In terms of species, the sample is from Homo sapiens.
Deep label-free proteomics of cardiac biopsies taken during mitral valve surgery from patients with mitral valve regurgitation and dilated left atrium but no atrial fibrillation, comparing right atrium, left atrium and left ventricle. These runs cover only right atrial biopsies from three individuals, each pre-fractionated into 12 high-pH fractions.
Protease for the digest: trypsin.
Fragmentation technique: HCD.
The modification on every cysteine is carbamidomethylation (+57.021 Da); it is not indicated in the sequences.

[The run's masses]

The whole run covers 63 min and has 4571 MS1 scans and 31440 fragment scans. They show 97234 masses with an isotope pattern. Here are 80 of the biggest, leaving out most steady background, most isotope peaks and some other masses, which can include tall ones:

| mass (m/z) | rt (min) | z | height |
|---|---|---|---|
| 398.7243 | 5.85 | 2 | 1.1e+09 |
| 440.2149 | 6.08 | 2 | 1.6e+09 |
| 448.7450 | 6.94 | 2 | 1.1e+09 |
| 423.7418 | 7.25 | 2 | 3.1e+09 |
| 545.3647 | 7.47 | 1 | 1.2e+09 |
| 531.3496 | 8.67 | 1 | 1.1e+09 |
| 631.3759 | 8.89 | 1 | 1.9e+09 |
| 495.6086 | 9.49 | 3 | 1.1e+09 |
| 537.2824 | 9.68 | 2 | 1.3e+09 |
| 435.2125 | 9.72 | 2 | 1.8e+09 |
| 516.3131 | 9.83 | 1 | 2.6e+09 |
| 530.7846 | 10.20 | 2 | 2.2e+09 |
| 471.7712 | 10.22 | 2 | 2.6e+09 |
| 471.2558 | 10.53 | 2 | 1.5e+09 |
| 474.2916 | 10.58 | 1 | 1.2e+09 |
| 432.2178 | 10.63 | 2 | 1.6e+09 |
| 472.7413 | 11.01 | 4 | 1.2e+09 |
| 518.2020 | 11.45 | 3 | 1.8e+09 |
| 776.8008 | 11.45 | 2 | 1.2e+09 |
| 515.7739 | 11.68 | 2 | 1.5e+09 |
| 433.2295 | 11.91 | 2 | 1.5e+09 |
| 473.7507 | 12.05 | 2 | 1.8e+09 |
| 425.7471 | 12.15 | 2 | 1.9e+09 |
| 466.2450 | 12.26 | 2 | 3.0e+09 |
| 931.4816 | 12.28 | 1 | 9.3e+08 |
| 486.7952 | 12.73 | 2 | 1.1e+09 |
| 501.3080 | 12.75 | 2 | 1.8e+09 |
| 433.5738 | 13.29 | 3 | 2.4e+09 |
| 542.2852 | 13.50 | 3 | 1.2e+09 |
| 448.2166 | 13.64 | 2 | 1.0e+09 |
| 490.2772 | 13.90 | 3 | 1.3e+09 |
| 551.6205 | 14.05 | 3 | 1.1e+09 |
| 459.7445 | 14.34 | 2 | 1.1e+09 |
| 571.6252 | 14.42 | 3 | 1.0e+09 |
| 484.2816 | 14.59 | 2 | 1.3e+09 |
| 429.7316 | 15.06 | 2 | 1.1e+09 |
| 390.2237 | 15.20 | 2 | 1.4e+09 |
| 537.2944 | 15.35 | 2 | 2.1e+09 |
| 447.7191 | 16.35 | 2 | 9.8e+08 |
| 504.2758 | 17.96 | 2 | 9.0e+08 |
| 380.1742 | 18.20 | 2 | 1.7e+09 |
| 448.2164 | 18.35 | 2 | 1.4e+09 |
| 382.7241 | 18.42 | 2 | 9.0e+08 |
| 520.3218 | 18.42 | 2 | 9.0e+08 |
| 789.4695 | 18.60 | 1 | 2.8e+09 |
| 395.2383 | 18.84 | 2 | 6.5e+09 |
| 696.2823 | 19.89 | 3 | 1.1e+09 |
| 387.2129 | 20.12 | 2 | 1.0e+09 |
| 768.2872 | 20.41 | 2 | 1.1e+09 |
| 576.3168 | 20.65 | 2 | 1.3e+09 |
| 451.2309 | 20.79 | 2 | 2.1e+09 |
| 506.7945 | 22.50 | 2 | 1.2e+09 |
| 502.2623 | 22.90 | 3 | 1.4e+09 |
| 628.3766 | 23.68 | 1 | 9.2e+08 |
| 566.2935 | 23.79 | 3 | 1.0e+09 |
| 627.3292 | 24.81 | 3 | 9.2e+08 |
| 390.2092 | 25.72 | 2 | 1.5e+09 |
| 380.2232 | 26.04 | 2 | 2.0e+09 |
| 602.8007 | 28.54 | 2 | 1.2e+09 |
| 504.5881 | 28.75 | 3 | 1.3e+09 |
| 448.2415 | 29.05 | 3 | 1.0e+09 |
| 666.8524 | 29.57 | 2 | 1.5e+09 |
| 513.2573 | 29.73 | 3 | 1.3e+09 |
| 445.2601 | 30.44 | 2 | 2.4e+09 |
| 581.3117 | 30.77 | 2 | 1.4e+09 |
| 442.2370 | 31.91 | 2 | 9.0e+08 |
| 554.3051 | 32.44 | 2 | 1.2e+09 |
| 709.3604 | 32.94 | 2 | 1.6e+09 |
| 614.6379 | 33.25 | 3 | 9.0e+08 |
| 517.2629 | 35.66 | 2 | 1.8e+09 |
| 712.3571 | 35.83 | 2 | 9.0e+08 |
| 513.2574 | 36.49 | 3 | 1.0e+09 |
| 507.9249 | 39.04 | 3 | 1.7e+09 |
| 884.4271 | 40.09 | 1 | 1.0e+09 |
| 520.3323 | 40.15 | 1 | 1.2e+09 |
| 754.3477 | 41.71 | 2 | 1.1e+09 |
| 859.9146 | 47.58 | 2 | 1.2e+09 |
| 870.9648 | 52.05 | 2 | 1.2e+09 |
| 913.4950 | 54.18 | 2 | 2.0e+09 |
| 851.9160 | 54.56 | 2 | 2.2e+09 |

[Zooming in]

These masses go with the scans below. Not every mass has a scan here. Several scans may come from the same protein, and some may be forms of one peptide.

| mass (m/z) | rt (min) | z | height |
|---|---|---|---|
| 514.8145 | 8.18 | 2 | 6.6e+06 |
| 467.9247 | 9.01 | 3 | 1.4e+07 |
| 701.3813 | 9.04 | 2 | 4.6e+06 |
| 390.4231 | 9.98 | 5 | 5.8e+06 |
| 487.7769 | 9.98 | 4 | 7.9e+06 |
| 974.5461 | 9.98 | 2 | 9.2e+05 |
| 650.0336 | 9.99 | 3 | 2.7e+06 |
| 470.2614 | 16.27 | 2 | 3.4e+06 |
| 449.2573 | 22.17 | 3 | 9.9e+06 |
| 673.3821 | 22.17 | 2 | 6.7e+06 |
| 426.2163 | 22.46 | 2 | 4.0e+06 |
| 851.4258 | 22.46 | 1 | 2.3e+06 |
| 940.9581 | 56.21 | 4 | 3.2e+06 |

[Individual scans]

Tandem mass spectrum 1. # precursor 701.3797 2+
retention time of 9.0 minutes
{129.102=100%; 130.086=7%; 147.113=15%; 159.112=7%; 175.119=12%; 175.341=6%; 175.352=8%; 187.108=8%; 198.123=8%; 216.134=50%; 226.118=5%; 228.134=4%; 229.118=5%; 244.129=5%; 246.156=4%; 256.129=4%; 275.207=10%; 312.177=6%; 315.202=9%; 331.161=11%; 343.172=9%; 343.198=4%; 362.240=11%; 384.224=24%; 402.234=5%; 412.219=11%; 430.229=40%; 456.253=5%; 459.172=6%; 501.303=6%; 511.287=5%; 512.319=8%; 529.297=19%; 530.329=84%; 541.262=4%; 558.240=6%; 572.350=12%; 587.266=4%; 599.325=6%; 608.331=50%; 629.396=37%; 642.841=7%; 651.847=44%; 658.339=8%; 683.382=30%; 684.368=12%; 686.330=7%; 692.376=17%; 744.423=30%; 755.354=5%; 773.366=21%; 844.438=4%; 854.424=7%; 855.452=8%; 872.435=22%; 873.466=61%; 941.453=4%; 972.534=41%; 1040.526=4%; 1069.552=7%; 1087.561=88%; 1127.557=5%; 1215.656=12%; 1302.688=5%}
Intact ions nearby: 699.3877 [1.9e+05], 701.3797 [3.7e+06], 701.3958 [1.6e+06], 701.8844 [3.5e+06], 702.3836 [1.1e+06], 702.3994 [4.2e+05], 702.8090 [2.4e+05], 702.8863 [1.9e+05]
Ranking:
* VSKDVEDVPASKK 0.99
Peak identities: 129.102 -> y1-H2O, 130.086 -> y1-NH3, 147.113 -> y1, 159.112 -> a2, 187.108 -> b2, 198.123 -> int. SK-H2O, 216.134 -> int. SK, 229.118 -> int. VE, 244.129 -> int. KD, 256.129 -> int. PAS, 275.207 -> y2, 315.202 -> b3, 331.161 -> int. SKD, 343.198 -> int. KDV, 362.240 -> y3, 384.224 -> int. PASK, 402.234 -> a4, 412.219 -> b4-H2O, 430.229 -> b4, 459.172 -> int. DVED, 501.303 -> a5, 511.287 -> b5-H2O, 512.319 -> y5-H2O, 529.297 -> b5, 530.329 -> y5, 599.325 -> y11-H2O^2, 608.331 -> y11^2, 629.396 -> y6, 642.841 -> y12-H2O^2, 651.847 -> y12^2, 658.339 -> b6, 692.376 -> parent-H2O^2, 744.423 -> y7, 755.354 -> b7-H2O, 773.366 -> b7, 844.438 -> a8, 854.424 -> b8-H2O, 855.452 -> y8-H2O, 872.435 -> b8, 873.466 -> y8, 972.534 -> y9, 1040.526 -> b10, 1069.552 -> y10-H2O, 1087.561 -> y10, 1127.557 -> b11, 1215.656 -> y11, 1302.688 -> y12

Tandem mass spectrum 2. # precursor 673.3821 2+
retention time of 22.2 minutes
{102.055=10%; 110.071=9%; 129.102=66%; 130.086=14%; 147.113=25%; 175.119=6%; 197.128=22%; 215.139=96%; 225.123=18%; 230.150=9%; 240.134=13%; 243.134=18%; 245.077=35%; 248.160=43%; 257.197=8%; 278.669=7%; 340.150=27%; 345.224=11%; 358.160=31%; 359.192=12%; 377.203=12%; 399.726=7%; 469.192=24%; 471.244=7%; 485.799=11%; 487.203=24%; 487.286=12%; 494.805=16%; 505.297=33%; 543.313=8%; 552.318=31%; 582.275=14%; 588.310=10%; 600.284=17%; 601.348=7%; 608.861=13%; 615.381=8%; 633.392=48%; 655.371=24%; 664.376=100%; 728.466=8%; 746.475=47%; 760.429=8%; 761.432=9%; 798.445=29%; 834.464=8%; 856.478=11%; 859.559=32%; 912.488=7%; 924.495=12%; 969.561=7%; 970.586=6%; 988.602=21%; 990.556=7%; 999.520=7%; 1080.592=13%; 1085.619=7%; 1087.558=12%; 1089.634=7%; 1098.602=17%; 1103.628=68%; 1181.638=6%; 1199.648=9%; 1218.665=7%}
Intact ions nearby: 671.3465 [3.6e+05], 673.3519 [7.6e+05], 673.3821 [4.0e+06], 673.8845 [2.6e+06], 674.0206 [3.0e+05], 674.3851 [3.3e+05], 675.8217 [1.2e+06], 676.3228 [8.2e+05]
Ranking:
* EIDELIKKETK 0.99
Peak identities: 102.055 -> a1, 129.102 -> y1-H2O, 130.086 -> y1-NH3, 147.113 -> y1, 215.139 -> a2, 225.123 -> b2-H2O, 230.150 -> y2-H2O, 243.134 -> b2, 245.077 -> int. DE, 248.160 -> y2, 257.197 -> int. KK, 340.150 -> b3-H2O, 358.160 -> b3, 359.192 -> y3-H2O, 377.203 -> y3, 469.192 -> b4-H2O, 471.244 -> int. IDEL, 485.799 -> y8-H2O^2, 487.203 -> b4, 487.286 -> y4-H2O, 494.805 -> y8^2, 505.297 -> y4, 543.313 -> y9-H2O^2, 552.318 -> y9^2, 582.275 -> b5-H2O, 600.284 -> b5, 608.861 -> y10^2, 615.381 -> y5-H2O, 633.392 -> y5, 664.376 -> parent-H2O^2, 728.466 -> y6-H2O, 746.475 -> y6, 859.559 -> y7, 969.561 -> b8, 970.586 -> y8-H2O, 988.602 -> y8, 1080.592 -> b9-H2O, 1085.619 -> y9-H2O, 1098.602 -> b9, 1103.628 -> y9, 1181.638 -> b10-H2O, 1199.648 -> b10

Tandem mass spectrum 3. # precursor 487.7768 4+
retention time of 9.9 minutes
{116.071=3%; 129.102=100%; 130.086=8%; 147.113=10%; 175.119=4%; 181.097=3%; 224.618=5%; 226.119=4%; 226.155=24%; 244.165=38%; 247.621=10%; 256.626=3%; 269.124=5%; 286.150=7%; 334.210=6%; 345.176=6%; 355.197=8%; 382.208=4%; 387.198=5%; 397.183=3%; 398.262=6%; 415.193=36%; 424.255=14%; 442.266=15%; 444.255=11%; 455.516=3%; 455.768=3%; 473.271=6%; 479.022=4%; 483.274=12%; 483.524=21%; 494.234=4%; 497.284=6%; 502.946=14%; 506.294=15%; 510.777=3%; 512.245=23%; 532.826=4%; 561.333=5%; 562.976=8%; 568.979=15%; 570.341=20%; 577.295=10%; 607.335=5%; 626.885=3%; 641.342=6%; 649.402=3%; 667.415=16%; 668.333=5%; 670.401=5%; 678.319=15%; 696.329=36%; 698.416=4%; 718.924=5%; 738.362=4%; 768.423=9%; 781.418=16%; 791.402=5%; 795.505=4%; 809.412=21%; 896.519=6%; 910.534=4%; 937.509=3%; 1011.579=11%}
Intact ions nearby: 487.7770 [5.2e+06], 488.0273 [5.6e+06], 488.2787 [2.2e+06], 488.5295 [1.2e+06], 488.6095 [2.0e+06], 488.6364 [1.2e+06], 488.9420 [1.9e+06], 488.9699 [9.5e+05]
Ranking:
* EREPPSIKTDKPKPTPK 0.99
Peak identities: 129.102 -> y1-H2O, 130.086 -> y1-NH3, 147.113 -> y1, 226.155 -> y2-H2O, 244.165 -> y2, 247.621 -> b4-H2O^2, 256.626 -> b4^2, 269.124 -> b2-NH3, 286.150 -> b2, 334.210 -> y6^2, 345.176 -> int. KTD, 387.198 -> a3, 397.183 -> b3-H2O, 398.262 -> y7^2, 415.193 -> b3, 424.255 -> y4-H2O, 442.266 -> y4, 455.516 -> y16^4, 455.768 -> y8^2, 473.271 -> int. KTDK, 483.274 -> parent-H2O^4, 483.524 -> parent-NH3^4, 494.234 -> b4-H2O, 497.284 -> y9-H2O^2, 502.946 -> b13^3, 506.294 -> y9^2, 510.777 -> b9-H2O^2, 512.245 -> b4, 561.333 -> y10-H2O^2, 568.979 -> b15^3, 570.341 -> y10^2, 577.295 -> b10^2, 626.885 -> y11^2, 641.342 -> b11^2, 649.402 -> y6-H2O, 667.415 -> y6, 668.333 -> a6, 670.401 -> y12^2, 678.319 -> b6-H2O, 696.329 -> b6, 718.924 -> y13^2, 781.418 -> a7, 791.402 -> b7-H2O, 795.505 -> y7, 809.412 -> b7, 910.534 -> y8, 937.509 -> b8, 1011.579 -> y9

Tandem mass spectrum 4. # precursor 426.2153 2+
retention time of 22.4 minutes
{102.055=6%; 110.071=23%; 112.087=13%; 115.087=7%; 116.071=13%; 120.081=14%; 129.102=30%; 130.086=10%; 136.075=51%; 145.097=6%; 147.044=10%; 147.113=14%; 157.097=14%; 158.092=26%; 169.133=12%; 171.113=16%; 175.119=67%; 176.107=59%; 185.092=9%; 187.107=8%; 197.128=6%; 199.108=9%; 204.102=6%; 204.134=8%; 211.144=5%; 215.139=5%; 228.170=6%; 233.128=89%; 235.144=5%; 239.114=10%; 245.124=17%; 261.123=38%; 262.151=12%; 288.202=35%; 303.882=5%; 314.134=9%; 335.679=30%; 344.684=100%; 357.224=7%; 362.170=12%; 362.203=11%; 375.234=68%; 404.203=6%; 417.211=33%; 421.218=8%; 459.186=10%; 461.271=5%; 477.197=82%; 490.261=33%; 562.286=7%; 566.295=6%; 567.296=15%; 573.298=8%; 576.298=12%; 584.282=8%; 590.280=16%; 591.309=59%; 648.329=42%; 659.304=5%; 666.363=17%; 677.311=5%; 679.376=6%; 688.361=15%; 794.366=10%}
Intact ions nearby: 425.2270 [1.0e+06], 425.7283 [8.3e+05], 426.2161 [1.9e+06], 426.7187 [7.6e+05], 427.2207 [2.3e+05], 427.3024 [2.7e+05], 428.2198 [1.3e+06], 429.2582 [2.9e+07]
Ranking:
* YPESLSR 0.95
Peak identities: 102.055 -> imm E, 112.087 -> imm R-NH3, 136.075 -> imm Y, 158.092 -> y1-NH3, 175.119 -> y1, 233.128 -> a2, 245.124 -> y2-NH3, 261.123 -> b2, 262.151 -> y2, 314.134 -> int. PES, 335.679 -> y6-H2O^2, 344.684 -> y6^2, 357.224 -> y3-H2O, 362.170 -> a3, 375.234 -> y3, 417.211 -> parent-H2O^2, 459.186 -> b4-H2O, 477.197 -> b4, 562.286 -> a5, 573.298 -> y5-H2O, 590.280 -> b5, 591.309 -> y5, 659.304 -> b6-H2O, 677.311 -> b6, 688.361 -> y6

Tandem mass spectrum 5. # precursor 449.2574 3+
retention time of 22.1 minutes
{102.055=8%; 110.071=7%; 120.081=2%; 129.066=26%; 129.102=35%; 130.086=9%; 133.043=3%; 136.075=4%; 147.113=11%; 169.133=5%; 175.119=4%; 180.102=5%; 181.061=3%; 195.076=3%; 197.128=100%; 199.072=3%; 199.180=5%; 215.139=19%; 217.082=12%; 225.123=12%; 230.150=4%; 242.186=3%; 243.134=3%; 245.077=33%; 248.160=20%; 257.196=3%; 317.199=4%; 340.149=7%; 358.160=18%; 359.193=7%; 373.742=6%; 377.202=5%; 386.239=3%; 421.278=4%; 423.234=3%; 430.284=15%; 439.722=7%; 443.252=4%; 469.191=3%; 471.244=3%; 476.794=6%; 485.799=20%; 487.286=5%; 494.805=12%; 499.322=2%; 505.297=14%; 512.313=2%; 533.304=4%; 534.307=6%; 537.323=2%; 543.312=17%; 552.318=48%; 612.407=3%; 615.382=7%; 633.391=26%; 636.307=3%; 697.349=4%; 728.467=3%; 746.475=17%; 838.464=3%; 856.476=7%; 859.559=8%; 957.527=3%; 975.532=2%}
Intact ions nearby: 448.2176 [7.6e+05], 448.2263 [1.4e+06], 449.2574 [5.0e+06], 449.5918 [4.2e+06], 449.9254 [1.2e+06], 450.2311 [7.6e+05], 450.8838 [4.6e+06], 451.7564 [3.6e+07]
The same neutral mass as scan 2, at another charge and at about the same time. The peaks in common include that scan's y2, y3, y4, y5, y6, y7, y8^2 and y9^2.
Ranking:
* EIDELIKKETK 0.99
Peak identities: 102.055 -> a1, 129.102 -> y1-H2O, 130.086 -> y1-NH3, 147.113 -> y1, 180.102 -> y3-H2O^2, 215.139 -> a2, 217.082 -> int. DE-CO, 225.123 -> b2-H2O, 230.150 -> y2-H2O, 242.186 -> int. IK, 243.134 -> b2, 245.077 -> int. DE, 248.160 -> y2, 257.196 -> int. KK, 317.199 -> y5^2, 340.149 -> b3-H2O, 358.160 -> b3, 359.193 -> y3-H2O, 373.742 -> y6^2, 377.202 -> y3, 386.239 -> int. KKE, 421.278 -> y7-H2O^2, 430.284 -> y7^2, 443.252 -> parent-H2O^3, 469.191 -> b4-H2O, 471.244 -> int. IDEL, 485.799 -> y8-H2O^2, 487.286 -> y4-H2O, 494.805 -> y8^2, 499.322 -> int. IKKE, 505.297 -> y4, 543.312 -> y9-H2O^2, 552.318 -> y9^2, 615.382 -> y5-H2O, 633.391 -> y5, 728.467 -> y6-H2O, 746.475 -> y6, 859.559 -> y7

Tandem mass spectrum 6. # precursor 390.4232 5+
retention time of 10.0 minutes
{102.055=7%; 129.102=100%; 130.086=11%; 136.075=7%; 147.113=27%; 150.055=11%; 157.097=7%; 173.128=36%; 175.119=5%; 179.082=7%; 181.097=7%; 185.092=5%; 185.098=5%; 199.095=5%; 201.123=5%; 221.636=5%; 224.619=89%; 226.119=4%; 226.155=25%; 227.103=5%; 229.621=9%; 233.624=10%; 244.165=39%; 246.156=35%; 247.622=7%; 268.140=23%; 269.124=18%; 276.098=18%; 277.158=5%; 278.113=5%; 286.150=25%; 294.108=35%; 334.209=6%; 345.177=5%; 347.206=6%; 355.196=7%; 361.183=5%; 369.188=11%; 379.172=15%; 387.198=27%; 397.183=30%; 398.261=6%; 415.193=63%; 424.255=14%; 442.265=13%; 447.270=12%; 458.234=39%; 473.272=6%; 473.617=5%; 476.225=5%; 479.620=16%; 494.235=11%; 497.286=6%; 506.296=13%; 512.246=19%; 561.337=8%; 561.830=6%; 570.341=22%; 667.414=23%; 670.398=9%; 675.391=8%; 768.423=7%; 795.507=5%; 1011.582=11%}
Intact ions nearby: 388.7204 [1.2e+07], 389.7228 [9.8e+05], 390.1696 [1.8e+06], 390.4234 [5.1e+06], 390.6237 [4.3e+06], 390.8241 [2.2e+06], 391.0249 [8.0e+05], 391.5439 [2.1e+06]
Same neutral mass as scan 3, in a different charge state and at about the same time. Shared peaks include scan 3's y6, y6^2, y7, y7^2, y9, y9^2, y10^2 and y12^2.
Ranking:
* EREPPSIKTDKPKPTPK 0.99
Peak identities: 102.055 -> a1, 129.102 -> y1-H2O, 130.086 -> y1-NH3, 147.113 -> y1, 157.097 -> int. PS-CO, 173.128 -> int. SI-CO, 185.092 -> int. PS, 199.095 -> b3-H2O^2, 201.123 -> int. SI, 221.636 -> y4^2, 226.155 -> y2-H2O, 227.103 -> int. EP, 244.165 -> y2, 247.622 -> b4-H2O^2, 268.140 -> b2-H2O, 269.124 -> b2-NH3, 286.150 -> b2, 334.209 -> y6^2, 345.177 -> int. KTD, 387.198 -> a3, 397.183 -> b3-H2O, 398.261 -> y7^2, 415.193 -> b3, 424.255 -> y4-H2O, 442.265 -> y4, 447.270 -> y12^3, 473.272 -> int. KTDK, 479.620 -> y13^3, 494.235 -> b4-H2O, 497.286 -> y9-H2O^2, 506.296 -> y9^2, 512.246 -> b4, 561.337 -> y10-H2O^2, 561.830 -> y10-NH3^2, 570.341 -> y10^2, 667.414 -> y6, 670.398 -> y12^2, 795.507 -> y7, 1011.582 -> y9

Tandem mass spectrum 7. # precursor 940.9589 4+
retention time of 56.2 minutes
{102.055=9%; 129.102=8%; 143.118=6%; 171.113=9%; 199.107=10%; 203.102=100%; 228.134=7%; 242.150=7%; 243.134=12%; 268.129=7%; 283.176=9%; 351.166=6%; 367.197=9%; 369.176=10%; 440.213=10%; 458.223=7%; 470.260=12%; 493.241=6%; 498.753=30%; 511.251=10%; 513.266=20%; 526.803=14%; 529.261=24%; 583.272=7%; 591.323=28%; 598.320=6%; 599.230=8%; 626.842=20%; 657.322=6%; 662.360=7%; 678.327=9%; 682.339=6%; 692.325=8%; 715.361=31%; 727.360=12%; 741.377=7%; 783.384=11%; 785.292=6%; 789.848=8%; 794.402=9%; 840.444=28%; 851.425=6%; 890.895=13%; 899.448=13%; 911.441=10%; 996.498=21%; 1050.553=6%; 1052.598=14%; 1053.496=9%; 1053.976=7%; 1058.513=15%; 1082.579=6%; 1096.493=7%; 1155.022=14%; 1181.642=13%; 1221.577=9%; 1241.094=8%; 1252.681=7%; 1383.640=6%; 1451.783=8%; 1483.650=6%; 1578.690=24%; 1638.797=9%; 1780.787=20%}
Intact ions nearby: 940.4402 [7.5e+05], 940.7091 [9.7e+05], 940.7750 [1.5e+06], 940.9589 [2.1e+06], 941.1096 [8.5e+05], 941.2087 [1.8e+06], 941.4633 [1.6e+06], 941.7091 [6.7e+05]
Ranking:
* VAGEGALELVLEAAGAPTSTAAPEAGEDEGPPSPGKTEPS isolated at M+1 0.90
Peak identities: 102.055 -> imm E, 143.118 -> a2, 171.113 -> b2, 199.107 -> int. PT, 203.102 -> y2, 228.134 -> b3, 242.150 -> int. GAL, 243.134 -> int. LE, 283.176 -> int. PGK, 369.176 -> int. AAPE, 458.223 -> int. PTSTA, 498.753 -> y10^2, 513.266 -> int. PGKTE, 529.261 -> int. PTSTAA, 583.272 -> y12-NH3^2, 598.320 -> b7, 599.230 -> int. PEAGED, 715.361 -> y7, 727.360 -> b8, 840.444 -> b9, 890.895 -> y18^2, 899.448 -> y9, 996.498 -> y10, 1052.598 -> b11, 1155.022 -> y24^2, 1181.642 -> b12, 1252.681 -> b13, 1451.783 -> b16, 1483.650 -> y15, 1780.787 -> y18

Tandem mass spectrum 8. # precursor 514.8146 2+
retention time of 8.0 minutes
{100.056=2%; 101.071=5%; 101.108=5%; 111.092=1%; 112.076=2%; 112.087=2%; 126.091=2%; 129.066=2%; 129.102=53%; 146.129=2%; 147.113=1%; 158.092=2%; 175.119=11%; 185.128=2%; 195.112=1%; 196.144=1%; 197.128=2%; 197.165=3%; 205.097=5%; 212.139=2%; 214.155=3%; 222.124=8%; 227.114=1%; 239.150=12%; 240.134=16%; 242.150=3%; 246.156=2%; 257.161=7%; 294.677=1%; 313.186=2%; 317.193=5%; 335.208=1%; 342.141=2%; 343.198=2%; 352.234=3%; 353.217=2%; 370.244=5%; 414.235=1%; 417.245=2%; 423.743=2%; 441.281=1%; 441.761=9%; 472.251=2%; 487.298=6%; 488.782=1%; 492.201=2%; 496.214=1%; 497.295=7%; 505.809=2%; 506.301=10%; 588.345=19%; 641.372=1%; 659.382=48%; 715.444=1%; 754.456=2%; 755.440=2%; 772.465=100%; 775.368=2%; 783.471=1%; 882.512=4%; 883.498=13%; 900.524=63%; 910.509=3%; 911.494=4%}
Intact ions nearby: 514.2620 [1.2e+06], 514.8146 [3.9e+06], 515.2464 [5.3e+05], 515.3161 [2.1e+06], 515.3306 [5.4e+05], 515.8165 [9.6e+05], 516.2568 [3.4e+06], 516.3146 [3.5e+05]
Ranking:
* QKIRDQLK 0.35
* something else 0.65
Peak identities: 101.071 -> a1, 101.108 -> imm K, 112.087 -> imm R-NH3, 129.102 -> y1-H2O, 147.113 -> y1, 214.155 -> int. QL-CO, 239.150 -> b2-H2O, 240.134 -> b2-NH3, 242.150 -> int. QL, 257.161 -> b2, 352.234 -> b3-H2O, 353.217 -> b3-NH3, 370.244 -> b3, 441.761 -> b7^2, 505.809 -> parent-H2O^2, 506.301 -> parent-NH3^2, 641.372 -> b5, 659.382 -> y5, 754.456 -> y6-H2O, 755.440 -> y6-NH3, 772.465 -> y6, 882.512 -> b7

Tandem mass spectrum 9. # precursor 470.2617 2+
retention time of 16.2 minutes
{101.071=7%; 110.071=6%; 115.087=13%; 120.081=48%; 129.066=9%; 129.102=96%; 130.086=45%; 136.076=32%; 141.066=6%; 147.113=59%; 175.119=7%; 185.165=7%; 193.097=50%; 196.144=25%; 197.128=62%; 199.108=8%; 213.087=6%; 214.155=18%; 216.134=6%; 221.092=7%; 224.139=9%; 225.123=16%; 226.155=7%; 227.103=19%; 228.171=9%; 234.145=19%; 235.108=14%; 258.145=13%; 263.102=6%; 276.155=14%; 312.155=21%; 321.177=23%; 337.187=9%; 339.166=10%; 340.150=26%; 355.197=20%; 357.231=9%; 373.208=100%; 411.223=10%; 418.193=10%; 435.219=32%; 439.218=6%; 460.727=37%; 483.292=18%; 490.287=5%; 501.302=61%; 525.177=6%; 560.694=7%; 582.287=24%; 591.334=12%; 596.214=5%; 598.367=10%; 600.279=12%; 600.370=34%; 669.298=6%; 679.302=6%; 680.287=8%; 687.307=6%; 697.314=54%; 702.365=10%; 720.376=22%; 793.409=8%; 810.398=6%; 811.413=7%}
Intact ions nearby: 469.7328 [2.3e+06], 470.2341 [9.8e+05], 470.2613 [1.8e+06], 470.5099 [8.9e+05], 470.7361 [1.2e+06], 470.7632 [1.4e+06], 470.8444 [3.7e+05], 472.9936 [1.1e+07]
Ranking:
* [-17.0265]-QDIVKPEK 0.99
Peak identities: 101.071 -> imm Q, 129.102 -> y1-H2O, 130.086 -> y1-NH3, 147.113 -> y1, 258.145 -> y2-H2O, 276.155 -> y2, 312.155 -> a3, 340.150 -> b3, 355.197 -> y3-H2O, 357.231 -> y6^2, 373.208 -> y3, 411.223 -> a4, 439.218 -> b4, 483.292 -> y4-H2O, 501.302 -> y4, 600.370 -> y5, 793.409 -> b7
Another precursor seems to contribute: QLDFNSSK (2+), giving 234.145 -> y2, 321.177 -> y3, 435.219 -> y4, 582.287 -> y5, 697.314 -> y6, 810.398 -> y7

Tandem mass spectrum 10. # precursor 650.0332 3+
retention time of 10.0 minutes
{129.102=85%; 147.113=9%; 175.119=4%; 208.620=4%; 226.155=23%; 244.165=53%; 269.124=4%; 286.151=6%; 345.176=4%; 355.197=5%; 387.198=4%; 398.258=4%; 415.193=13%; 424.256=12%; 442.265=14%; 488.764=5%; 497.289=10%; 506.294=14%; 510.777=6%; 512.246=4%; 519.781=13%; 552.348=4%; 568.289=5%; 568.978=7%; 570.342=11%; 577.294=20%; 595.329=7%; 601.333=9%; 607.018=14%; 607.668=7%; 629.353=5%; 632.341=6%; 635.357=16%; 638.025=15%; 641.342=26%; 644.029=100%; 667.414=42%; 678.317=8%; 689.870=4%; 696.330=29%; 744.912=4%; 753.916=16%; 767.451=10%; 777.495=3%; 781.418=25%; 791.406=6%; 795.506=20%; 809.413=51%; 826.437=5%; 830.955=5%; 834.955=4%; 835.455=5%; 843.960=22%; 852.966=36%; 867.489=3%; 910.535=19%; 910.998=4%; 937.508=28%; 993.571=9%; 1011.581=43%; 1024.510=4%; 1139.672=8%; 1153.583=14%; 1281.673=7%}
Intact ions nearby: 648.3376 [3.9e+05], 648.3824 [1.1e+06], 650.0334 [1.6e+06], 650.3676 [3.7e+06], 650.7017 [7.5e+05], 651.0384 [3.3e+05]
Same neutral mass as scan 3, at another charge and at about the same time. Shared peaks include scan 3's y4, y6, y7, y7^2, y8, y9, y9^2 and y10^2.
Ranking:
* EREPPSIKTDKPKPTPK 0.99
Peak identities: 129.102 -> y1-H2O, 147.113 -> y1, 226.155 -> y2-H2O, 244.165 -> y2, 269.124 -> b2-NH3, 286.151 -> b2, 345.176 -> int. KTD, 387.198 -> a3, 398.258 -> y7^2, 415.193 -> b3, 424.256 -> y4-H2O, 442.265 -> y4, 497.289 -> y9-H2O^2, 506.294 -> y9^2, 510.777 -> b9-H2O^2, 512.246 -> b4, 519.781 -> b9^2, 552.348 -> y5-H2O, 568.289 -> b10-H2O^2, 570.342 -> y10^2, 577.294 -> b10^2, 607.018 -> y16^3, 632.341 -> b11-H2O^2, 641.342 -> b11^2, 644.029 -> parent-H2O^3, 667.414 -> y6, 678.317 -> b6-H2O, 689.870 -> b12^2, 696.330 -> b6, 744.912 -> b13-H2O^2, 753.916 -> b13^2, 767.451 -> y14^2, 777.495 -> y7-H2O, 781.418 -> a7, 791.406 -> b7-H2O, 795.506 -> y7, 809.413 -> b7, 843.960 -> b15-H2O^2, 852.966 -> b15^2, 910.535 -> y8, 937.508 -> b8, 993.571 -> y9-H2O, 1011.581 -> y9, 1139.672 -> y10, 1153.583 -> b10, 1281.673 -> b11

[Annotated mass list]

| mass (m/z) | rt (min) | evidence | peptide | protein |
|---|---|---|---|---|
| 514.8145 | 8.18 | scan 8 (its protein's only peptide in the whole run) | QKIRDQLK (only a guess) | SEPTIN1, if the peptide is right (rests on one peptide) |
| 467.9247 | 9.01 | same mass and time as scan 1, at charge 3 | VSKDVEDVPASKK | TRDN |
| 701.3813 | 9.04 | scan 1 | VSKDVEDVPASKK | TRDN |
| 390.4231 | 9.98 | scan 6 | EREPPSIKTDKPKPTPK | TRDN |
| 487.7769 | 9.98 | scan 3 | EREPPSIKTDKPKPTPK | TRDN |
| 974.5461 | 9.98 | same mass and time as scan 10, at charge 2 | EREPPSIKTDKPKPTPK | TRDN |
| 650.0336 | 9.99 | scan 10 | EREPPSIKTDKPKPTPK | TRDN |
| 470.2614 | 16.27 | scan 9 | [-17.0265]-QDIVKPEK | TRDN |
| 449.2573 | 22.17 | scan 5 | EIDELIKKETK | SBDS |
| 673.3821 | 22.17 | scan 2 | EIDELIKKETK | SBDS |
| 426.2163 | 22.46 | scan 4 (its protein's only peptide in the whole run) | YPESLSR | ARID5B (rests on one peptide) |
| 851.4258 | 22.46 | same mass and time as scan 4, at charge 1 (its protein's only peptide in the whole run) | YPESLSR | ARID5B (rests on one peptide) |
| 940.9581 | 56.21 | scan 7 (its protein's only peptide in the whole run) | VAGEGALELVLEAAGAPTSTAAPEAGEDEGPPSPGKTEPS isolated at M+1 | DNLZ (rests on one peptide) |

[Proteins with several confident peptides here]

- Scans 1, 3, 6, 9 and 10: 3 peptides of Triadin (TRDN, Q13061). These scans cover residues 543-550, 586-602 and 657-669 of its 729 residues.